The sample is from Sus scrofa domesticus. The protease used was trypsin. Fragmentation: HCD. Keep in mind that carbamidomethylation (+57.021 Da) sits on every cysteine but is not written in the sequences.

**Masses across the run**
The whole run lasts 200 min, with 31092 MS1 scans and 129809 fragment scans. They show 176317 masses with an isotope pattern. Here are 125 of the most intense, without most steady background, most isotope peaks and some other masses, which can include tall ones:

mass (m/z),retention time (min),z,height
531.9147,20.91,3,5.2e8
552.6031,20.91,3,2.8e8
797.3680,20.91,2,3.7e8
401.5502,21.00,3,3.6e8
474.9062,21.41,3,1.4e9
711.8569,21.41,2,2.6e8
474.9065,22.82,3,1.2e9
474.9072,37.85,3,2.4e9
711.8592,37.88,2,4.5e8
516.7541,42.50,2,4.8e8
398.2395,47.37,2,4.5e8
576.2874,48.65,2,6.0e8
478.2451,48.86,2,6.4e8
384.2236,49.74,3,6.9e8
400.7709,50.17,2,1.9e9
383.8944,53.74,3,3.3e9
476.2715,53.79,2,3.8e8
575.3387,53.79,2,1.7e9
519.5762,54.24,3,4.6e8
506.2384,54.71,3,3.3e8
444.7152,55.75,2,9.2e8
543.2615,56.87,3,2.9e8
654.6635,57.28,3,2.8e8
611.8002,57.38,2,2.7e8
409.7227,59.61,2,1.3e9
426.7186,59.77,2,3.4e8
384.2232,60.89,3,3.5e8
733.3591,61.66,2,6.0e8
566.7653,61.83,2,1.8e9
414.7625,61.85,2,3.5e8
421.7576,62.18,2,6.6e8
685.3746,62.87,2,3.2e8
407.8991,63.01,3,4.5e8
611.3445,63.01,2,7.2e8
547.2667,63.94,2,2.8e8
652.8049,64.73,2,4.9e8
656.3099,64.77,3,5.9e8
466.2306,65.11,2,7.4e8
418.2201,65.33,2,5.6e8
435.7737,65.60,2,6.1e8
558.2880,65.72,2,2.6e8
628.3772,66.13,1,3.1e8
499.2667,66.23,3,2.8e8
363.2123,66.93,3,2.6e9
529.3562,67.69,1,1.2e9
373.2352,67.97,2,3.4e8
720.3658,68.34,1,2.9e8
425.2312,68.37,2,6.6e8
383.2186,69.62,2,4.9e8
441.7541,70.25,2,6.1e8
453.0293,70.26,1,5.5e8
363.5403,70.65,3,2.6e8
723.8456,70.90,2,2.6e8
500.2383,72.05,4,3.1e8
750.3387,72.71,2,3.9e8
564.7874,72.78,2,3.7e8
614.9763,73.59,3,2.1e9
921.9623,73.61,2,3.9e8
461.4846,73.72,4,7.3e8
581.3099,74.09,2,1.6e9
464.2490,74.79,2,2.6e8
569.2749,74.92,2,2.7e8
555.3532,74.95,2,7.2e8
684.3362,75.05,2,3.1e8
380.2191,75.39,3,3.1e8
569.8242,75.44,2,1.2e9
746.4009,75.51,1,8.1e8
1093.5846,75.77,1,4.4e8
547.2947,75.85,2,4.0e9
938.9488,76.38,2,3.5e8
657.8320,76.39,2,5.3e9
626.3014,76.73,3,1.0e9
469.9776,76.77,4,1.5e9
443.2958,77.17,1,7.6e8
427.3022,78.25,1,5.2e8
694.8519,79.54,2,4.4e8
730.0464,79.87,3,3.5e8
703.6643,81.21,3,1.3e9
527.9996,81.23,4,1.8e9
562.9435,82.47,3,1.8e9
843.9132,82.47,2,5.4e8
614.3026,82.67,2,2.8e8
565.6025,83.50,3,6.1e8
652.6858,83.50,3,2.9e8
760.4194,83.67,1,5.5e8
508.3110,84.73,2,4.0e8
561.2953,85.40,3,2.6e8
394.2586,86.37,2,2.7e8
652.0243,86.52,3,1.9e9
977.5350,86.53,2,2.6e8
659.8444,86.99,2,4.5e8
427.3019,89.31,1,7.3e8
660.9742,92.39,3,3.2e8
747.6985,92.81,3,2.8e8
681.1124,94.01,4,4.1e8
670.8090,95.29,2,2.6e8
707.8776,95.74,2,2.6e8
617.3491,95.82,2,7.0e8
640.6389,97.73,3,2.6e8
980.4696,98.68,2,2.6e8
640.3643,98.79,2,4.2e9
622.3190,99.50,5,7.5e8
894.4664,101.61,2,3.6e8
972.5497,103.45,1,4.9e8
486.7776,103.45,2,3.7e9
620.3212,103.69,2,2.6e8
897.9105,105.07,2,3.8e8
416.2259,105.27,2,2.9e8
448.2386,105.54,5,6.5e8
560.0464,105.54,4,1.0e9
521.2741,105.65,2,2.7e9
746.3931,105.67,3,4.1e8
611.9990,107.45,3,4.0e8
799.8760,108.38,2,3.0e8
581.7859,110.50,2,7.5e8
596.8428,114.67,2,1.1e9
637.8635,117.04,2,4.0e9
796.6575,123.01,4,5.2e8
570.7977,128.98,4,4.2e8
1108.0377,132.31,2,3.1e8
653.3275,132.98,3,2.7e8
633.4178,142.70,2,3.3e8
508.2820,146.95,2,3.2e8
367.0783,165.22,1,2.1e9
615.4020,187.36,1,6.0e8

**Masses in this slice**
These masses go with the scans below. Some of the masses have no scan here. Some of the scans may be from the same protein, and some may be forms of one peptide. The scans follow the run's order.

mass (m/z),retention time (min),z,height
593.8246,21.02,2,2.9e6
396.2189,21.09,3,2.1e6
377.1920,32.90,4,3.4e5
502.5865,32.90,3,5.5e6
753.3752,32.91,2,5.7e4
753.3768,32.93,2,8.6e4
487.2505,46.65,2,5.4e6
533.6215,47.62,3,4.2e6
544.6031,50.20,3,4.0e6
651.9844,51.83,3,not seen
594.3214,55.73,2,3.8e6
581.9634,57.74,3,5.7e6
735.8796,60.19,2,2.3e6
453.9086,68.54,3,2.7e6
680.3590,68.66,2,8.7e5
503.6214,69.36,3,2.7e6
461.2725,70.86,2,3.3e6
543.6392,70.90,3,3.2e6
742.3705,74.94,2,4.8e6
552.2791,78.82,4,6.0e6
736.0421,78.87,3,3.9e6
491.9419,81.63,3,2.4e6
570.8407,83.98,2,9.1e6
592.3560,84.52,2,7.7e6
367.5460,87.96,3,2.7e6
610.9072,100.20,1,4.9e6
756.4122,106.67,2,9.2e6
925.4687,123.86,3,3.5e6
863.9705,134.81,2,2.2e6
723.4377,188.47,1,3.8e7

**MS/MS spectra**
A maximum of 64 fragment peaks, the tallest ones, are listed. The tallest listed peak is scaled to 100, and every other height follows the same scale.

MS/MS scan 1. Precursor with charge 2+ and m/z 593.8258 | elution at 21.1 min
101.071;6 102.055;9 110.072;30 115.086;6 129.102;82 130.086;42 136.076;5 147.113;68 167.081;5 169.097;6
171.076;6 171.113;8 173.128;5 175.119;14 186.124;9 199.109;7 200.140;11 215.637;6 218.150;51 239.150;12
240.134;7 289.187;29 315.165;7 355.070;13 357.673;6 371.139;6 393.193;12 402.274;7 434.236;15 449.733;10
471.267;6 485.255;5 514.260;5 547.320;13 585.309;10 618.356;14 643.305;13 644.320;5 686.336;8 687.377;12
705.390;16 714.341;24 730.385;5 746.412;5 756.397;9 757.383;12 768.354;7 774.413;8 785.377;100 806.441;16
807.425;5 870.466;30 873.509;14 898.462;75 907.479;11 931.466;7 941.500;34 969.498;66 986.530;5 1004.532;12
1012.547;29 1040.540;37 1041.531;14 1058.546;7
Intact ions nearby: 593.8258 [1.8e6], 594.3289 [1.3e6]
Assignments: b7 = 785.377, y1-H2O = 129.102, b8 = 898.462, y1 = 147.113, b9 = 969.498, y2 = 218.150, y1-NH3 = 130.086, b10 = 1040.540, a9 = 941.500, a8 = 870.466, y3 = 289.187, a10 = 1012.547, b6 = 714.341, b5 = 643.305, b7^2+ = 393.193, a7 = 757.383, b2-NH3 = 239.150, y2-H2O = 200.140, b8^2+ = 449.733, parent-NH3^2+ = 585.309, immonium E = 102.055, y9 = 931.466, y4 = 402.274, b7-NH3 = 768.354, b6^2+ = 357.673, b4 = 514.260, b9^2+ = 485.255
Possible sequences:
1) VREEEAALAAK (very strong)

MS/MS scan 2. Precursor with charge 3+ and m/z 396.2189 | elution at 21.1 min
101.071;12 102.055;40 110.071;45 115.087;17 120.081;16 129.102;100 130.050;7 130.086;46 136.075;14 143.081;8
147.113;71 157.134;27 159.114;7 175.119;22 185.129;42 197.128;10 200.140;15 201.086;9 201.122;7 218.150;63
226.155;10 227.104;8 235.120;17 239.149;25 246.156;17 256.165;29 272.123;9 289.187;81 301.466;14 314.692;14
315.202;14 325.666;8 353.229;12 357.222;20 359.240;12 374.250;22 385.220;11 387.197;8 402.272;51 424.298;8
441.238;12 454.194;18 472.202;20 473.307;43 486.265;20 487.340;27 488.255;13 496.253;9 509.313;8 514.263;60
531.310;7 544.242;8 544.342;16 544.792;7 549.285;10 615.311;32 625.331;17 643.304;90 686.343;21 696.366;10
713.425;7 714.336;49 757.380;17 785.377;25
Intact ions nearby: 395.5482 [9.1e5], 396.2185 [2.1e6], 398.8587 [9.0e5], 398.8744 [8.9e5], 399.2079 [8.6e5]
Same neutral mass as scan 1, in a different charge state and at about the same time. The peaks in common include scan 1's b4, b5, b6, b7, y1, y2, y3 and y4.
Assignments: y1-H2O = 129.102, b5 = 643.304, y3 = 289.187, y1 = 147.113, y2 = 218.150, b4 = 514.263, y4 = 402.272, b6 = 714.336, y1-NH3 = 130.086, y5 = 473.307, AL internal = 185.129, immonium E = 102.055, a5 = 615.311, AAL internal = 256.165, AL-CO internal = 157.134, b2-NH3 = 239.149, b7 = 785.377, a6 = 686.343, a3 = 357.222, a4 = 486.265, a7 = 757.380, AA-CO internal = 115.087, y6 = 544.342, b2-NH3^2+ = 120.081, y2-H2O = 200.140, b3 = 385.220, EA internal = 201.086, b4-H2O = 496.253, EAA internal = 272.123, AA internal = 143.081, y2-NH3 = 201.122
Possible sequences:
1) VREEEAALAAK (very strong)

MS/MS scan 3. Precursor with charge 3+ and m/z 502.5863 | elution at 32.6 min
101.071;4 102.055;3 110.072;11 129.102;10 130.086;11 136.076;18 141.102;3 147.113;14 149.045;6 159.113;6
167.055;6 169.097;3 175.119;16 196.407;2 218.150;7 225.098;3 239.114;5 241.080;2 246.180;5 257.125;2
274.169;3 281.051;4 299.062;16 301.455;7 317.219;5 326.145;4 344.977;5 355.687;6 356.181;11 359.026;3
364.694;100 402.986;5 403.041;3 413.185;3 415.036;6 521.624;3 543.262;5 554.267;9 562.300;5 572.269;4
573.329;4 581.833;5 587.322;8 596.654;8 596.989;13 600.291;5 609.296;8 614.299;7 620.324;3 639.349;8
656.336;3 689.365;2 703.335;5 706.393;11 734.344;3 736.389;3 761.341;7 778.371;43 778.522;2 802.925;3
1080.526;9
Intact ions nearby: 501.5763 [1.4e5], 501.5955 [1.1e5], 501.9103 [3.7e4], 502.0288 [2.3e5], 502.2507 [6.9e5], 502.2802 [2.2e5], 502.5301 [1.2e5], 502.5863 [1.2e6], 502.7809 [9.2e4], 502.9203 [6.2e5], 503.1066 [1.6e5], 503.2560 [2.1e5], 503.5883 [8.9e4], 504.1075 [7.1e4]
Assignments: immonium Y = 136.076, y1 = 147.113, immonium H = 110.072, y1-NH3 = 130.086, y1-H2O = 129.102, y9 = 1080.526, y10^2+ = 609.296, y3^2+ = 159.113, y3 = 317.219, y10-H2O^2+ = 600.291, y2 = 246.180, y12^2+ = 703.335, immonium Q = 101.071, STH internal = 326.145, y5 = 573.329, b2-H2O = 169.097, y6 = 736.389, immonium E = 102.055
Possible sequences:
1) VSTHSQEYQQAVK at M+1 (very strong)

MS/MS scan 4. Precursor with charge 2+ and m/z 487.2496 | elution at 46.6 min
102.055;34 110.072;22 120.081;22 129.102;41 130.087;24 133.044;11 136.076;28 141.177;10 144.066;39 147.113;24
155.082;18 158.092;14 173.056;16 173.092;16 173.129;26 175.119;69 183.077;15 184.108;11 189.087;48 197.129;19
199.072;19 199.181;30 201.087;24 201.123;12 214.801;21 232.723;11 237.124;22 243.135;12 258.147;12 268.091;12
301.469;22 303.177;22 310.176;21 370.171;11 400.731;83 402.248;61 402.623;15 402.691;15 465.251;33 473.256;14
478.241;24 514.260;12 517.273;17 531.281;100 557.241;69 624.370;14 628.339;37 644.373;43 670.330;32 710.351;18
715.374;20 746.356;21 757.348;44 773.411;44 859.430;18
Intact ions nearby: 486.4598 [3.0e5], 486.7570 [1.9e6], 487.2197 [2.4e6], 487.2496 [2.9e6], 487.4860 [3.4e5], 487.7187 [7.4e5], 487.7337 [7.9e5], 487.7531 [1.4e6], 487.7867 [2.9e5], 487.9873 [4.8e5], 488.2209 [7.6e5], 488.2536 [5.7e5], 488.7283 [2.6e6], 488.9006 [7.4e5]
Assignments: y1 = 175.119, y3 = 402.248, y6 = 773.411, y5 = 644.373, a1 = 102.055, parent-H2O^2+ = 478.241, b2 = 201.087, y2 = 303.177, a2 = 173.092, b2-H2O = 183.077, y1-NH3 = 158.092, y4-NH3 = 514.260
Possible sequences:
1) EAELEVQR (very strong)

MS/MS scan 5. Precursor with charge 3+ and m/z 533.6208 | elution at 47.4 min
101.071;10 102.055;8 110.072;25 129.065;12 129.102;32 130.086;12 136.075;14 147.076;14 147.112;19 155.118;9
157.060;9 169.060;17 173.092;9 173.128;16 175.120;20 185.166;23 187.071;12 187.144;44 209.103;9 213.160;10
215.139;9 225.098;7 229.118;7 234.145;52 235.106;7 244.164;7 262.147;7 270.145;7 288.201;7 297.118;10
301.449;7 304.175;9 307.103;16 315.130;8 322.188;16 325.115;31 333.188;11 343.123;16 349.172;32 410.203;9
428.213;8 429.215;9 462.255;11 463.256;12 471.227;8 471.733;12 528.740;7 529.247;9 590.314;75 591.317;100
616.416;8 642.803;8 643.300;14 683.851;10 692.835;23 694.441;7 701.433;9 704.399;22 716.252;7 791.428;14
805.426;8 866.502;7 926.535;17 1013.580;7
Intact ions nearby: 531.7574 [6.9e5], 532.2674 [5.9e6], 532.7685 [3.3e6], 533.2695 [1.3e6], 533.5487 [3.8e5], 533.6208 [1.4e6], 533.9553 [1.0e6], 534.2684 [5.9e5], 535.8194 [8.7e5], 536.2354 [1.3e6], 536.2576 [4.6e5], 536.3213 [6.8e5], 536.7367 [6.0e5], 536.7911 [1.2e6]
Assignments: a2 = 187.144, y1-H2O = 129.102, y1 = 147.112, y8 = 926.535, y1-NH3 = 130.086, y12-H2O^2+ = 683.851, immonium Q = 101.071, y6 = 701.433, b2 = 215.139, immonium E = 102.055, y9 = 1013.580
Possible sequences:
1) TLQDQSPQEAVVRK (strong)

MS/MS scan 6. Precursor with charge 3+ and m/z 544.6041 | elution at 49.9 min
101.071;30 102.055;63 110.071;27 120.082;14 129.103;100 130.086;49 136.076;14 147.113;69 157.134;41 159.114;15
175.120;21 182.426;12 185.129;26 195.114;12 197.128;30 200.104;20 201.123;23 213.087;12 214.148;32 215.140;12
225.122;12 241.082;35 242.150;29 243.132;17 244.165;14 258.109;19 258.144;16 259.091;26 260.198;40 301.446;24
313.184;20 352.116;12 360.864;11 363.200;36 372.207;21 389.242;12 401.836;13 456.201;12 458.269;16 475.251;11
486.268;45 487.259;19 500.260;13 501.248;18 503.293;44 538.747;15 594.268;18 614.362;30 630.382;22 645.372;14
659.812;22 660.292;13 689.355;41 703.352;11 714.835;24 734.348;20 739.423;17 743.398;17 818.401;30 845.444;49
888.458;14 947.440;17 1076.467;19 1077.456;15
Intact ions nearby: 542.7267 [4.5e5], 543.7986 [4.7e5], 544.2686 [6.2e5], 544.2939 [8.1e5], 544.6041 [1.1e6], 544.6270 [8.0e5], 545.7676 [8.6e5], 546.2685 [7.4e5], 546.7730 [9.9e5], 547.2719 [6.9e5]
Assignments: y1-H2O = 129.103, y1 = 147.113, immonium E = 102.055, y1-NH3 = 130.086, y4-NH3 = 486.268, y4 = 503.293, y6 = 689.355, a2 = 157.134, y7 = 818.401, immonium Q = 101.071, b2 = 185.129, y12-H2O^2+ = 714.835, y11^2+ = 659.812, b3 = 313.184, y9 = 1076.467, GEA internal = 258.109, y10-H2O^2+ = 594.268, y8 = 947.440, y2-H2O = 258.144, y9^2+ = 538.747
Possible sequences:
1) LAQLEEEEGEAREK at M+1 (very strong)

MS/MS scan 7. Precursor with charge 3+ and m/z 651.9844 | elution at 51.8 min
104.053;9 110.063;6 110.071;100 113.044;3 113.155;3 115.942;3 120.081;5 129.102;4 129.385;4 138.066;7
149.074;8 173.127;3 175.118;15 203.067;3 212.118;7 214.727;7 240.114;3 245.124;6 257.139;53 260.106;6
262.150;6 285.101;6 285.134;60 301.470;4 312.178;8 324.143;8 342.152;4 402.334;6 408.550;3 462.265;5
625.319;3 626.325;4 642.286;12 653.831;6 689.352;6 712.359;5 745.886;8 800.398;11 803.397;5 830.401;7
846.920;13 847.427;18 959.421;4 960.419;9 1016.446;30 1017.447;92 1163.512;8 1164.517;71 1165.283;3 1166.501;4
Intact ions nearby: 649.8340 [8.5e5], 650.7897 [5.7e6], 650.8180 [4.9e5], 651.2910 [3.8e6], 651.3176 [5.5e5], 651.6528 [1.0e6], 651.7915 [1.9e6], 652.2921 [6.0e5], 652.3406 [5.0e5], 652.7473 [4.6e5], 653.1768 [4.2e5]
Assignments: immonium H = 110.071, y15^2+ 13C = 847.427, y1 = 175.118, y15^2+ = 846.920, immonium M = 104.053, y13^2+ = 745.886, y2 = 312.178, y11^2+ = 653.831, b2 = 260.106, y12^2+ = 689.352, y14^2+ = 803.397, y10^2+ = 625.319
Possible sequences:
1) MQSDLAGLQEGRQPEHR at M+2 (very strong)

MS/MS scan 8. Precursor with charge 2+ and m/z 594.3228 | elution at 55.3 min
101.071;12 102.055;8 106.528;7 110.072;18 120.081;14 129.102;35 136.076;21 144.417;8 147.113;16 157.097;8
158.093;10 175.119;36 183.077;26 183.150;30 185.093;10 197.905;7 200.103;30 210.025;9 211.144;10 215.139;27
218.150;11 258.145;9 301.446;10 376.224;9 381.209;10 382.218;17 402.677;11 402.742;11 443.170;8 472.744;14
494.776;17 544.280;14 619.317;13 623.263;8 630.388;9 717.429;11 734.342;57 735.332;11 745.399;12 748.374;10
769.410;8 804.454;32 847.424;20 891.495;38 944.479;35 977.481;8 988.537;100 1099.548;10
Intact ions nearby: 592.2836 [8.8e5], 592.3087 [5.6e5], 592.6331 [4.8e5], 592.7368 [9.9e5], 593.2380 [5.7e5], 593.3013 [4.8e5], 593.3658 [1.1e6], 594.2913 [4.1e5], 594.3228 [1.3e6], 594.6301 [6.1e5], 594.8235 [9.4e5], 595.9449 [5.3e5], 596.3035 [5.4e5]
Assignments: y10 = 988.537, y9 = 891.495, y1 = 175.119, y8 = 804.454, b2 = 200.103, b2-NH3 = 183.077, y10^2+ = 494.776, immonium Q = 101.071, y7 = 717.429, y1-NH3 = 158.093, y6 = 630.388
Possible sequences:
1) AQPSSSSAALLR (very strong)

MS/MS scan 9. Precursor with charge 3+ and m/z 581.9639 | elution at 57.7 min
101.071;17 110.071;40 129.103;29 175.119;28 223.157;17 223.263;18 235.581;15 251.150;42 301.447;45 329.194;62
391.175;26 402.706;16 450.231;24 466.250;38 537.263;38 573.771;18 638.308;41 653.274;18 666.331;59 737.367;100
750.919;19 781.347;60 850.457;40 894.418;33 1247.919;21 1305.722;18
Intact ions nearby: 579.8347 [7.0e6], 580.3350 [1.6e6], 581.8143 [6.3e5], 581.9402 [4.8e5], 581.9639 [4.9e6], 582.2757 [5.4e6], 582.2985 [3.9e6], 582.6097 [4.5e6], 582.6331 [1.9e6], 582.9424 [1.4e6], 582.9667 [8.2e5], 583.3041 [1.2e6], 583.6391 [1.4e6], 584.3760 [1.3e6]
Assignments: y7 = 737.367, y3 = 329.194, b7 = 781.347, y6 = 666.331, b2 = 251.150, immonium H = 110.071, y8 = 850.457, y4 = 466.250, b8 = 894.418, y1 = 175.119, b7^2+ = 391.175, immonium Q = 101.071, a2 = 223.157
Possible sequences:
1) LHSEGEQLLAAEHPGR (very strong)

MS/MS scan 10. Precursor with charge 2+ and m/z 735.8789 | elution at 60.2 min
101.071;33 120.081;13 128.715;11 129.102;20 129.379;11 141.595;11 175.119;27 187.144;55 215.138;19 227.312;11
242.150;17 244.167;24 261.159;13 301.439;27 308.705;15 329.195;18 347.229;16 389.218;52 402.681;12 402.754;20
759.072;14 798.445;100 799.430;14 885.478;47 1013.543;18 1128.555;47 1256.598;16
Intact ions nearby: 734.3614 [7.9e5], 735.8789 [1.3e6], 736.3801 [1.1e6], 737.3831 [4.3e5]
Compared with scan 5, the neutral mass is about 128.10 Da lighter. Recurring here: scan 5's b2. Shifted by that mass: scan 5's y8 to 798.445 (y7 here), y9 to 885.478 (y8 here).
Assignments: y7 = 798.445, a2 = 187.144, y10 = 1128.555, y8 = 885.478, immonium Q = 101.071, y1 = 175.119, b2 = 215.138, y9 = 1013.543, LQ internal = 242.150
Possible sequences:
1) TLQDQSPQEAVVR (very strong)

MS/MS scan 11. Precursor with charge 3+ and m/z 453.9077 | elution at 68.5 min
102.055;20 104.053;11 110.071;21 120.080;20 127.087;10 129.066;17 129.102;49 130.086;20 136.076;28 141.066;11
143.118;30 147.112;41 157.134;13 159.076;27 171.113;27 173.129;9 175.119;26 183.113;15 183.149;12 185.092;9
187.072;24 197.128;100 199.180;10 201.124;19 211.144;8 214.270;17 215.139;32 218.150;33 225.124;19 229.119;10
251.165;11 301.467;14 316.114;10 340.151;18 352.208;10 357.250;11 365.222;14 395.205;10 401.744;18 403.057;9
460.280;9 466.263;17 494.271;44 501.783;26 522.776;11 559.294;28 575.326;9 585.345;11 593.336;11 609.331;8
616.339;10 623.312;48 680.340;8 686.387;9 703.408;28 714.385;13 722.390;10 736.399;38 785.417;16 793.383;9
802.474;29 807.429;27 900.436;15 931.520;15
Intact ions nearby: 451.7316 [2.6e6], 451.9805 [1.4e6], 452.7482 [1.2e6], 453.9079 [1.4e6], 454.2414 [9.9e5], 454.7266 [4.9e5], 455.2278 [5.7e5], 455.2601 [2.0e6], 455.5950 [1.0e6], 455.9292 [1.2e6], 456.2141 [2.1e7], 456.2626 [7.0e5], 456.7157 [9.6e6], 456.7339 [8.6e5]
Assignments: y1-H2O = 129.102, y1 = 147.112, y2 = 218.150, a2 = 215.139, y7 = 802.474, y6 = 703.408, y10^2+ = 559.294, y9^2+ = 501.783, a1 = 102.055, y1-NH3 = 130.086, y2-NH3 = 201.124, b2-H2O = 225.124, y7^2+ = 401.744, b3-H2O = 340.151, y8^2+ = 466.263, y8 = 931.520, b8 = 900.436, DAE internal = 316.114, y6^2+ = 352.208, y6-NH3 = 686.387, y4 = 460.280
Possible sequences:
1) ELDAEVSRLEAK (very strong)

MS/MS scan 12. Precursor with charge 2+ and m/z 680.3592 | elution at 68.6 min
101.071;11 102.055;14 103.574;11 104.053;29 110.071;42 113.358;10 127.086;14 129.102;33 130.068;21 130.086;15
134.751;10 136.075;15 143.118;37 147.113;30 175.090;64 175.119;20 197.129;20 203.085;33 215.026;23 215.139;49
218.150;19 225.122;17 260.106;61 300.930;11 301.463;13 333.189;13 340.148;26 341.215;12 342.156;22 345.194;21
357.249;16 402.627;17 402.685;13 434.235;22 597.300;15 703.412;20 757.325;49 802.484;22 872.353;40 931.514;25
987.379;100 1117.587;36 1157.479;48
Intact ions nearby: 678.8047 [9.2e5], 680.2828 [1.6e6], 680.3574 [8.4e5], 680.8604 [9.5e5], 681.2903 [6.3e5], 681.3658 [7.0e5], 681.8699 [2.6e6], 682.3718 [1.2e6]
The same neutral mass as scan 11, at another charge and at about the same time. Shared peaks include scan 11's y1, y2, y6, y7 and y8.
Assignments: a2 = 215.139, y10 = 1117.587, y1-H2O = 129.102, y1 = 147.113, b3-H2O = 340.148, y8 = 931.514, y7 = 802.484, y6 = 703.412, y2 = 218.150, b2-H2O = 225.122, y1-NH3 = 130.086, a1 = 102.055
Possible sequences:
1) ELDAEVSRLEAK (very strong)

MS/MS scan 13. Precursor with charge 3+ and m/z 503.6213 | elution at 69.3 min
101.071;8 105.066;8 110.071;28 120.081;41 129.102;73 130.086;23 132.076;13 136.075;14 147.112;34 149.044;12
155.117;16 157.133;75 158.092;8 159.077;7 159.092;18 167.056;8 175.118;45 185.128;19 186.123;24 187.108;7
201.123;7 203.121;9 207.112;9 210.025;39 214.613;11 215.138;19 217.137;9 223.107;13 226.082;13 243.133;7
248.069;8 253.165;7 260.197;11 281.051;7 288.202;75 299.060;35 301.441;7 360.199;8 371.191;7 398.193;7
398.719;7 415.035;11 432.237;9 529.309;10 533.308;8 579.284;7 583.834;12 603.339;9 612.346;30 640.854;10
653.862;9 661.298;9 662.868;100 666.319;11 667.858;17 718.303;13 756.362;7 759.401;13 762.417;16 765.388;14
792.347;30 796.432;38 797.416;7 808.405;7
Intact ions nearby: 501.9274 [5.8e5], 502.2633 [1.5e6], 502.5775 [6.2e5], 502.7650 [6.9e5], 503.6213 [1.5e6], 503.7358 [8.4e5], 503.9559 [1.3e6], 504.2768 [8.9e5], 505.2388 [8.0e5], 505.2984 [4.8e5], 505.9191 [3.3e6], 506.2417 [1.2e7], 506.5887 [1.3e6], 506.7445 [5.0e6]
Assignments: y12^2+ = 662.868, a2 = 157.133, y1 = 175.118, y7 = 796.432, y11^2+ = 612.346, b2 = 185.128, y10^2+ = 583.834, y12-H2O^2+ = 653.862, y11-H2O^2+ = 603.339, y1-NH3 = 158.092, y9^2+ = 533.308, y3 = 360.199, immonium Q = 101.071, y7^2+ = 398.719, LEQ internal = 371.191
Possible sequences:
1) AITGTLRPPLEQGR (very strong)

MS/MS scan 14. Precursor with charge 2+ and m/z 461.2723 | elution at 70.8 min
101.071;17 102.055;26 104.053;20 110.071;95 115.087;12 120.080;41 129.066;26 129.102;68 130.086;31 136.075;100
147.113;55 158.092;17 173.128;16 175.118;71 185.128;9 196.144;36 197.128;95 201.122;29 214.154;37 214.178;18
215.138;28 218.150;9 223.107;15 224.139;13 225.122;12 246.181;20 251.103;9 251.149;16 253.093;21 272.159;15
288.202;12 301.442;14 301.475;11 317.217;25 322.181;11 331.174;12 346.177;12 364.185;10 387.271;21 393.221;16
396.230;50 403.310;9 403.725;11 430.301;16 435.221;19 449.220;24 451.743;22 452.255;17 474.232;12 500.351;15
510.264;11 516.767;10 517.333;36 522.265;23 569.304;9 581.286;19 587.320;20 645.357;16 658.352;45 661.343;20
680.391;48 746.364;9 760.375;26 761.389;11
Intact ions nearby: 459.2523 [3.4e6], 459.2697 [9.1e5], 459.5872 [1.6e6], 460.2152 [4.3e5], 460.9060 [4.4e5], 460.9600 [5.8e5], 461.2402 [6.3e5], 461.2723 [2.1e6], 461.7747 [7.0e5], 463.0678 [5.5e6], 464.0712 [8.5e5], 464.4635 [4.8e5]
Assignments: immonium Y = 136.075, y1-H2O = 129.102, y1 = 147.113, y6 = 680.391, b6-H2O = 658.352, a2 = 214.154, y5 = 517.333, y1-NH3 = 130.086, y3 = 317.217, b5-H2O = 587.320, y2 = 246.181, YSLA internal = 435.221, a1 = 101.071, y4 = 430.301, SLA internal = 272.159, b2-H2O = 224.139, IYS-H2O internal = 346.177, b2-NH3 = 225.122, b4-H2O = 474.232, IYS internal = 364.185
Possible sequences:
1) QIYSLAVK (very strong)

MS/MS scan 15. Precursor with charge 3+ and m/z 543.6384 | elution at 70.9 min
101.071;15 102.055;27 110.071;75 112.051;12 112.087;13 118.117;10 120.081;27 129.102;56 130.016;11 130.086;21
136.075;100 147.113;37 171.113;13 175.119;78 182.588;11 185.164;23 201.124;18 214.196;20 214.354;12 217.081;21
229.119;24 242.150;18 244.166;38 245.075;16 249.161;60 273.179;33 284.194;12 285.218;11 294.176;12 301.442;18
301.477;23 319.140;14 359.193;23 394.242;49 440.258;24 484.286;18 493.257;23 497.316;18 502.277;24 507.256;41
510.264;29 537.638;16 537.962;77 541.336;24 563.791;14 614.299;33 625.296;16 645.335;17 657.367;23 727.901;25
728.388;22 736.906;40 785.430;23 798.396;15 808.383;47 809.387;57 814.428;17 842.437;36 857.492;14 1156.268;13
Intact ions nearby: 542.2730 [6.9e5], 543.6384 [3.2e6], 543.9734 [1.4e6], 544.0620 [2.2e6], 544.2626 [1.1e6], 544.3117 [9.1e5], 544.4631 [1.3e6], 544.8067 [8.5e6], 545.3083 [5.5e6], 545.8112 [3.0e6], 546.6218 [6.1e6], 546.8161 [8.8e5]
Assignments: y1 = 175.119, parent-NH3^3+ = 537.962, b4^2+ = 249.161, y6^2+ = 394.242, y12^2+ = 736.906, b7 = 842.437, y4^2+ = 273.179, immonium E = 102.055, b12^2+ = 727.901, y8^2+ = 502.277, y5-NH3 = 657.367, y12-NH3^2+ = 728.388, b4 = 497.316, parent-H2O^3+ = 537.638, immonium Q = 101.071, immonium R-NH3 = 112.087
Possible sequences:
1) RQVLESELETLRR (moderate)

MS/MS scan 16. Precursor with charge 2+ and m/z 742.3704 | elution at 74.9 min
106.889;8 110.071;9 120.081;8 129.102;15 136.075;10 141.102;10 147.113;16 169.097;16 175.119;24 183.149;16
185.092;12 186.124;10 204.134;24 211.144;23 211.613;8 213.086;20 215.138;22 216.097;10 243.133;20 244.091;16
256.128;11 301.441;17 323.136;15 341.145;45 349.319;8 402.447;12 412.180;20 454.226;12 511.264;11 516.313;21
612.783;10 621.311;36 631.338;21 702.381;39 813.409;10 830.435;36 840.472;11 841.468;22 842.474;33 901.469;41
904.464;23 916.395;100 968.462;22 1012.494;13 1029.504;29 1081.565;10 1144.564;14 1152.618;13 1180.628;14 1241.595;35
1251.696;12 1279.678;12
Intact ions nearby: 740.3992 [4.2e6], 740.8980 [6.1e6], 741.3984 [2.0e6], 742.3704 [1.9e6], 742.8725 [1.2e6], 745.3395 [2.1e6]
Assignments: PDQ internal = 341.145, y8 = 901.469, y6 = 702.381, y11^2+ = 621.311, y7 = 830.435, y11 = 1241.595, y1 = 175.119, a2 = 215.138, y5 = 631.338, y4 = 516.313, PDQA internal = 412.180, b2 = 243.133, y10 = 1144.564, y9-NH3 = 1012.494, y7-NH3 = 813.409
Possible sequences:
1) IEPDQAQADEVLR (very strong)

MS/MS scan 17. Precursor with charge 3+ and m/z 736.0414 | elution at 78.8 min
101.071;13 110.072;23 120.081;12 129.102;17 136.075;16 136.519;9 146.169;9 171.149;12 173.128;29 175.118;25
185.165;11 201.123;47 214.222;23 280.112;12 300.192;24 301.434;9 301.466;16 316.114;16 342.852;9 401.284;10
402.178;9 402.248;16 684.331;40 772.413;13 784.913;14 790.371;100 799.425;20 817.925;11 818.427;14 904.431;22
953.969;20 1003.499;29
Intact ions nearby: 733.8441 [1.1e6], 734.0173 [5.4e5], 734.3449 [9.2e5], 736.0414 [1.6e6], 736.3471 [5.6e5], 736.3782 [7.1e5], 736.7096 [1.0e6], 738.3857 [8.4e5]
Assignments: y14^2+ = 790.371, b2 = 201.123, y12^2+ = 684.331, a2 = 173.128, y18^2+ = 1003.499, y1 = 175.118, b3 = 300.192, immonium H = 110.072, y16^2+ = 904.431, y17^2+ = 953.969
Possible sequences:
1) SIVVIDPDSGRELSPEEAHR (strong)

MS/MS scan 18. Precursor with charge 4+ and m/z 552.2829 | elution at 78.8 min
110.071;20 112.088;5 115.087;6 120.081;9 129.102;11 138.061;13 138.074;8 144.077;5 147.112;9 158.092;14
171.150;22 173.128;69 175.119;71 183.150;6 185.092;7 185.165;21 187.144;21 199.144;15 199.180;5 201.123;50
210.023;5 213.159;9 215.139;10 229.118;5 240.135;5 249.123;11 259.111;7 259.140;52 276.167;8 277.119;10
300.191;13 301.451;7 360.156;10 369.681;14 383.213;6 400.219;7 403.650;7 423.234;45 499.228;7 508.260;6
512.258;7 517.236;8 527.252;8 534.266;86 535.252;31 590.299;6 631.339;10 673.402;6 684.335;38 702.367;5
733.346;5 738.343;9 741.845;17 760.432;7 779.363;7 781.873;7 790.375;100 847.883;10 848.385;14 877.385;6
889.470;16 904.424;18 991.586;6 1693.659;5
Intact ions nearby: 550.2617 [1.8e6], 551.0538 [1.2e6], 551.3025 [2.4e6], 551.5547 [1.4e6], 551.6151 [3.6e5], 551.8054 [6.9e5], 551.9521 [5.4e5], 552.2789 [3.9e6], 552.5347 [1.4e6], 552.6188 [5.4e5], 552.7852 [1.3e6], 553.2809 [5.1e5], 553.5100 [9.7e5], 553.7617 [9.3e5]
Same neutral mass as scan 17, at another charge and at about the same time. Shared peaks include scan 17's b2, b3, y1, y12^2+, y14^2+ and y16^2+.
Assignments: y14^2+ = 790.375, y9^2+ = 534.266, y1 = 175.119, a2 = 173.128, b2 = 201.123, y12^2+ = 684.335, VV-CO internal = 171.150, IV-CO internal = 185.165, immonium H = 110.071, y16^2+ = 904.424, y13^2+ = 741.845, VV internal = 199.144, y1-NH3 = 158.092, y15^2+ 13C = 848.385, y6^2+ = 369.681, b3 = 300.191, y15^2+ = 847.883, y6 = 738.343, IV internal = 213.159, y14^3+ = 527.252, y14-NH3^2+ = 781.873, SP internal = 185.092, y4 = 512.258, y3 = 383.213, ID internal = 229.118, immonium R-NH3 = 112.088, y13-NH3^2+ = 733.346
Possible sequences:
1) SIVVIDPDSGRELSPEEAHR (very strong)

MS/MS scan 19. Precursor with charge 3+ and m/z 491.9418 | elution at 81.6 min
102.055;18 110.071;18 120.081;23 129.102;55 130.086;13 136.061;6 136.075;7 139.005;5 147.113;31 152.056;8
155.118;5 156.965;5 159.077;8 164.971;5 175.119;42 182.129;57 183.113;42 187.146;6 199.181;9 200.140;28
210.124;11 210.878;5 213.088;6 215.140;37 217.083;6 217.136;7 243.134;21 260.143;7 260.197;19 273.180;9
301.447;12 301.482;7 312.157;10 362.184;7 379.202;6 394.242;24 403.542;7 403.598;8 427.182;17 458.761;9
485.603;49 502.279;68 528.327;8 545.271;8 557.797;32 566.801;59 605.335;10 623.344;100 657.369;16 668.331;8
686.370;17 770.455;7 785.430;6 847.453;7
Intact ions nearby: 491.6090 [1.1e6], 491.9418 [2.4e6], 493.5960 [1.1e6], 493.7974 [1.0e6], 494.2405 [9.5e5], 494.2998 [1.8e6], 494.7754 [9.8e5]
Assignments: y10^2+ = 623.344, y8^2+ = 502.279, y9^2+ = 566.801, parent-H2O^3+ = 485.603, y1 = 175.119, TL internal = 215.140, y9-H2O^2+ = 557.797, a2 = 200.140, y6^2+ = 394.242, LE internal = 243.134, immonium E = 102.055, y5-NH3 = 657.369, b2-H2O = 210.124, y4^2+ = 273.180, y7^2+ = 458.761, y4-NH3 = 528.327, b6-H2O = 668.331, y6-NH3 = 770.455, TL-CO internal = 187.146, ES internal = 217.083
Possible sequences:
1) QVLESELETLRR at M+1 (very strong)

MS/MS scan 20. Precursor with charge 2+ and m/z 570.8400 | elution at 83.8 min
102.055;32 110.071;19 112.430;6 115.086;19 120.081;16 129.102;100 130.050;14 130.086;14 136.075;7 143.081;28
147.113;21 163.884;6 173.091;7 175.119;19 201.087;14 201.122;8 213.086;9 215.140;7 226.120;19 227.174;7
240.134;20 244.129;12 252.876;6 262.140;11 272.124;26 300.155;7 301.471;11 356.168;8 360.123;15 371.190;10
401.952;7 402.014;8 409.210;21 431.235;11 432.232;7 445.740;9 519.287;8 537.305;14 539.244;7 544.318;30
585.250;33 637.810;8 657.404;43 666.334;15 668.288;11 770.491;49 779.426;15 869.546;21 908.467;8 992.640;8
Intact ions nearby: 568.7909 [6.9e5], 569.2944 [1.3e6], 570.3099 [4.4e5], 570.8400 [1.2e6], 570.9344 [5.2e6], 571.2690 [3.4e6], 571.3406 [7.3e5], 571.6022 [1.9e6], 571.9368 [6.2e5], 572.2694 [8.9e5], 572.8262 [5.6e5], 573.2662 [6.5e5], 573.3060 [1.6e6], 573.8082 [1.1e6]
Assignments: y6 = 770.491, y5 = 657.404, immonium E = 102.055, y4 = 544.318, b2 = 143.081, b3 = 272.124, y7 = 869.546, y1 = 175.119, a2 = 115.086, a3 = 244.129, y3 = 431.235, b4 = 371.190, AEV internal = 300.155
Possible sequences:
1) AAEVLLLQQR (very strong)

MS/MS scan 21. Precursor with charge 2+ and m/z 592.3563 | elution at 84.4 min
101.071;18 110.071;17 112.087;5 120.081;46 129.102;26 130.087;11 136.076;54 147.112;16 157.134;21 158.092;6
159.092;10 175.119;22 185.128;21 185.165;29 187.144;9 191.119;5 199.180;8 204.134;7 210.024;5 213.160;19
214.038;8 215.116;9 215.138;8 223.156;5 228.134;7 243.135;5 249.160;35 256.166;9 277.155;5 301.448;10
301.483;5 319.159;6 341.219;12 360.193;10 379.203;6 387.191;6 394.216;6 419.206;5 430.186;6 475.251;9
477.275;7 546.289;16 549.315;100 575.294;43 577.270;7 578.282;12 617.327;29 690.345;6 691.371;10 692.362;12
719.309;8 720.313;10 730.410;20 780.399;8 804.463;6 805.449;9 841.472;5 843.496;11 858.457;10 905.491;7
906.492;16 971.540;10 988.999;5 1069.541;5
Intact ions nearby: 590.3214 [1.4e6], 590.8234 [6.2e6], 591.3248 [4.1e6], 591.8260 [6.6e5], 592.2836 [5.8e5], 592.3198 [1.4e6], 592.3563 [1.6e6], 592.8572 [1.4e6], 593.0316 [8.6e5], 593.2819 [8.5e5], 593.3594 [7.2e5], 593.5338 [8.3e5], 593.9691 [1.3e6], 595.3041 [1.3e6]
Assignments: a2 = 185.165, y6 = 617.327, y1-H2O = 129.102, y7 = 730.410, b2 = 213.160, immonium Q = 101.071, y1 = 147.112, y5 = 546.289, b3 = 341.219, y8 = 843.496, y1-NH3 = 130.087, LAA internal = 256.166, y4 = 475.251, y9-H2O^2+ = 477.275, y3-NH3 = 387.191
Possible sequences:
1) LVQLLAAAQEK (very strong)

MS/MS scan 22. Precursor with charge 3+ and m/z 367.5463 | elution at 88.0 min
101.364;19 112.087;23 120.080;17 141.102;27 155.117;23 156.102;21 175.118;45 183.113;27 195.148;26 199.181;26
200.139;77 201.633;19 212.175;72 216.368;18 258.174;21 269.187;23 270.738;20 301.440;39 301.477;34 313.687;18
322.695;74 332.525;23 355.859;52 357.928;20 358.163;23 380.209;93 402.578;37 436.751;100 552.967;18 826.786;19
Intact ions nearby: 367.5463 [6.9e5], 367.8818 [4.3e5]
Assignments: y7^2+ = 436.751, y6^2+ = 380.209, a2 = 200.139, y5^2+ = 322.695, y1 = 175.118, immonium R-NH3 = 112.087, LDE internal = 358.163, y4^2+ = 258.174, y3^2+ = 201.633, y5-H2O^2+ = 313.687
Possible sequences:
1) NLLDEIARR at M+1 (very strong)

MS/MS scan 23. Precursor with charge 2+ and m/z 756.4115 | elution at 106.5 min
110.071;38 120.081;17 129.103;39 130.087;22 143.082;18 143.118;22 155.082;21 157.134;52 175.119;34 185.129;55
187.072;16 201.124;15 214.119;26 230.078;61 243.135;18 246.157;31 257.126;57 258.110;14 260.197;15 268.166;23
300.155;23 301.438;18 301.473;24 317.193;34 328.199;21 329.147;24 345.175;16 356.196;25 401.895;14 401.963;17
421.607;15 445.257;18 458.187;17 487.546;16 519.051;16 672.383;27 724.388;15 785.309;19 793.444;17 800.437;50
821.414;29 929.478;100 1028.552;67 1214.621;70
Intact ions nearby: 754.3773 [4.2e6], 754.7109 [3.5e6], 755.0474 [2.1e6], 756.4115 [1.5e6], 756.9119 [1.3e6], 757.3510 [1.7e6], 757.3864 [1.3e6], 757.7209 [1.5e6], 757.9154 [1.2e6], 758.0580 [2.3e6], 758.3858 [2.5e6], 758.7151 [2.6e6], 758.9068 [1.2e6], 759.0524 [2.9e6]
Assignments: y8 = 929.478, y11 = 1214.621, y9 = 1028.552, b2 = 185.129, a2 = 157.134, y7 = 800.437, y1 = 175.119, y3 = 317.193, y2 = 246.157, y6 = 672.383, QNL internal = 356.196, LGE internal = 300.155, y4 = 445.257, AA internal = 143.082, GE internal = 187.072, EQ internal = 258.110
Possible sequences:
1) ALLGEVEQNLQAAR (very strong)

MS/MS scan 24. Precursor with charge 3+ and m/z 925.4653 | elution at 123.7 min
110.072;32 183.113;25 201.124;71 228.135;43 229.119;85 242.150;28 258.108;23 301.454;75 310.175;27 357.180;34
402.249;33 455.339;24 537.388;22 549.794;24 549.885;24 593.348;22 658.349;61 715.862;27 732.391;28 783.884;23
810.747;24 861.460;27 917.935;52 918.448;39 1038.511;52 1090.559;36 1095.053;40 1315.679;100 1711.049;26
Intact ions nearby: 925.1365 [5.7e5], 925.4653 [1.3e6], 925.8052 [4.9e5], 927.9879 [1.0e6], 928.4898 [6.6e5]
Assignments: y11 = 1315.679, b2 = 229.119, a2 = 201.124, y11^2+ = 658.349, y15^2+ = 917.935, y17^2+ = 1038.511, VQ internal = 228.135, y18^2+ = 1095.053, y9 = 1090.559, LQ internal = 242.150, y6 = 732.391, y12^2+ = 715.862, b3-H2O = 310.175, QE internal = 258.108
Possible sequences:
1) EVVQEILQFQEDPQTKEEVESLR at M+1 (strong)

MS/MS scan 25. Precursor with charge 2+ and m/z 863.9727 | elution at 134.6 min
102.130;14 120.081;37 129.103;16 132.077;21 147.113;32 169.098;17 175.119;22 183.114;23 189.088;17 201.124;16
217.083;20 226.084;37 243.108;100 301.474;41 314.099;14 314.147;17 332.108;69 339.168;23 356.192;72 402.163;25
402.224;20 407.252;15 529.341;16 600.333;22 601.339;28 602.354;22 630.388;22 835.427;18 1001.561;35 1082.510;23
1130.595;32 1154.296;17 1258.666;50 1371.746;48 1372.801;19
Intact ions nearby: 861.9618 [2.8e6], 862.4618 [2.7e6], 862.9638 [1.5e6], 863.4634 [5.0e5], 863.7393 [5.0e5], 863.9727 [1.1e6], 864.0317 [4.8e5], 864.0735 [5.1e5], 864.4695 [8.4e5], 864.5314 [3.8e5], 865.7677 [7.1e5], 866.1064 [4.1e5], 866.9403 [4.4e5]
Assignments: b2 = 243.108, b3 = 356.192, y10 = 1258.666, y11 = 1371.746, b2-NH3 = 226.084, y8 = 1001.561, y9 = 1130.595, b3-NH3 = 339.168, y5 = 630.388, y1 = 175.119, y4 = 529.341
Possible sequences:
1) NQLLQEELETLQLR (very strong)

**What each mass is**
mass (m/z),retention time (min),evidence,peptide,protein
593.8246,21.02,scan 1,VREEEAALAAK,PPL
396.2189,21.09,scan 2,VREEEAALAAK,PPL
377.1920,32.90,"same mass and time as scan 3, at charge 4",VSTHSQEYQQAVK at M+1,PPL
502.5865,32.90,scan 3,VSTHSQEYQQAVK at M+1,PPL
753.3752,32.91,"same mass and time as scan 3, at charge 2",VSTHSQEYQQAVK at M+1,PPL
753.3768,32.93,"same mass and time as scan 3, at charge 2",VSTHSQEYQQAVK at M+1,PPL
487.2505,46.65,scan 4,EAELEVQR,PPL
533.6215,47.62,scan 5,TLQDQSPQEAVVRK,PPL
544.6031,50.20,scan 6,LAQLEEEEGEAREK at M+1,PPL
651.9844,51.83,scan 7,MQSDLAGLQEGRQPEHR at M+2,PPL
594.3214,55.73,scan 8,AQPSSSSAALLR,PPL
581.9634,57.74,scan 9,LHSEGEQLLAAEHPGR,PPL
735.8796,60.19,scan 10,TLQDQSPQEAVVR,PPL
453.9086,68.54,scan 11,ELDAEVSRLEAK,PPL
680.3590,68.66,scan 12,ELDAEVSRLEAK,PPL
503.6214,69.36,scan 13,AITGTLRPPLEQGR,PPL
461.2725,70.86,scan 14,QIYSLAVK,PPL
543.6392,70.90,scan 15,RQVLESELETLRR (uncertain),"PPL, if the peptide is right"
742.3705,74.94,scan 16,IEPDQAQADEVLR,PPL
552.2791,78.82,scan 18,SIVVIDPDSGRELSPEEAHR,PPL
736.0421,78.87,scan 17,SIVVIDPDSGRELSPEEAHR,PPL
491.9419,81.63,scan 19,QVLESELETLRR at M+1,PPL
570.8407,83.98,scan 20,AAEVLLLQQR,PPL
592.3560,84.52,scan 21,LVQLLAAAQEK,PPL
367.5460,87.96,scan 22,NLLDEIARR at M+1,PPL
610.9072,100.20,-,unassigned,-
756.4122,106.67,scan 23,ALLGEVEQNLQAAR,PPL
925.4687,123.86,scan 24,EVVQEILQFQEDPQTKEEVESLR at M+1,PPL
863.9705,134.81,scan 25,NQLLQEELETLQLR,PPL
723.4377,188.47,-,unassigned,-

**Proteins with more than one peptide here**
- Scans 1, 2, 3, 4, 5, 6, 7, 8, 9, 10, 11, 12, 13, 14, 16, 17, 18, 19, 20, 21, 22, 23, 24 and 25: 21 peptides of Periplakin (PPL, F1RK90). These scans cover residues 222-238, 293-300, 443-458, 694-707, 746-757, 770-780, 837-850, 942-950, 957-969, 1005-1015, 1091-1104, 1133-1146, 1169-1181, 1197-1206, 1459-1481, 1584-1591, 1596-1609, 1643-1654, 1701-1712 and 1826-1845 of its 1925 residues. Scan 15 may belong here too.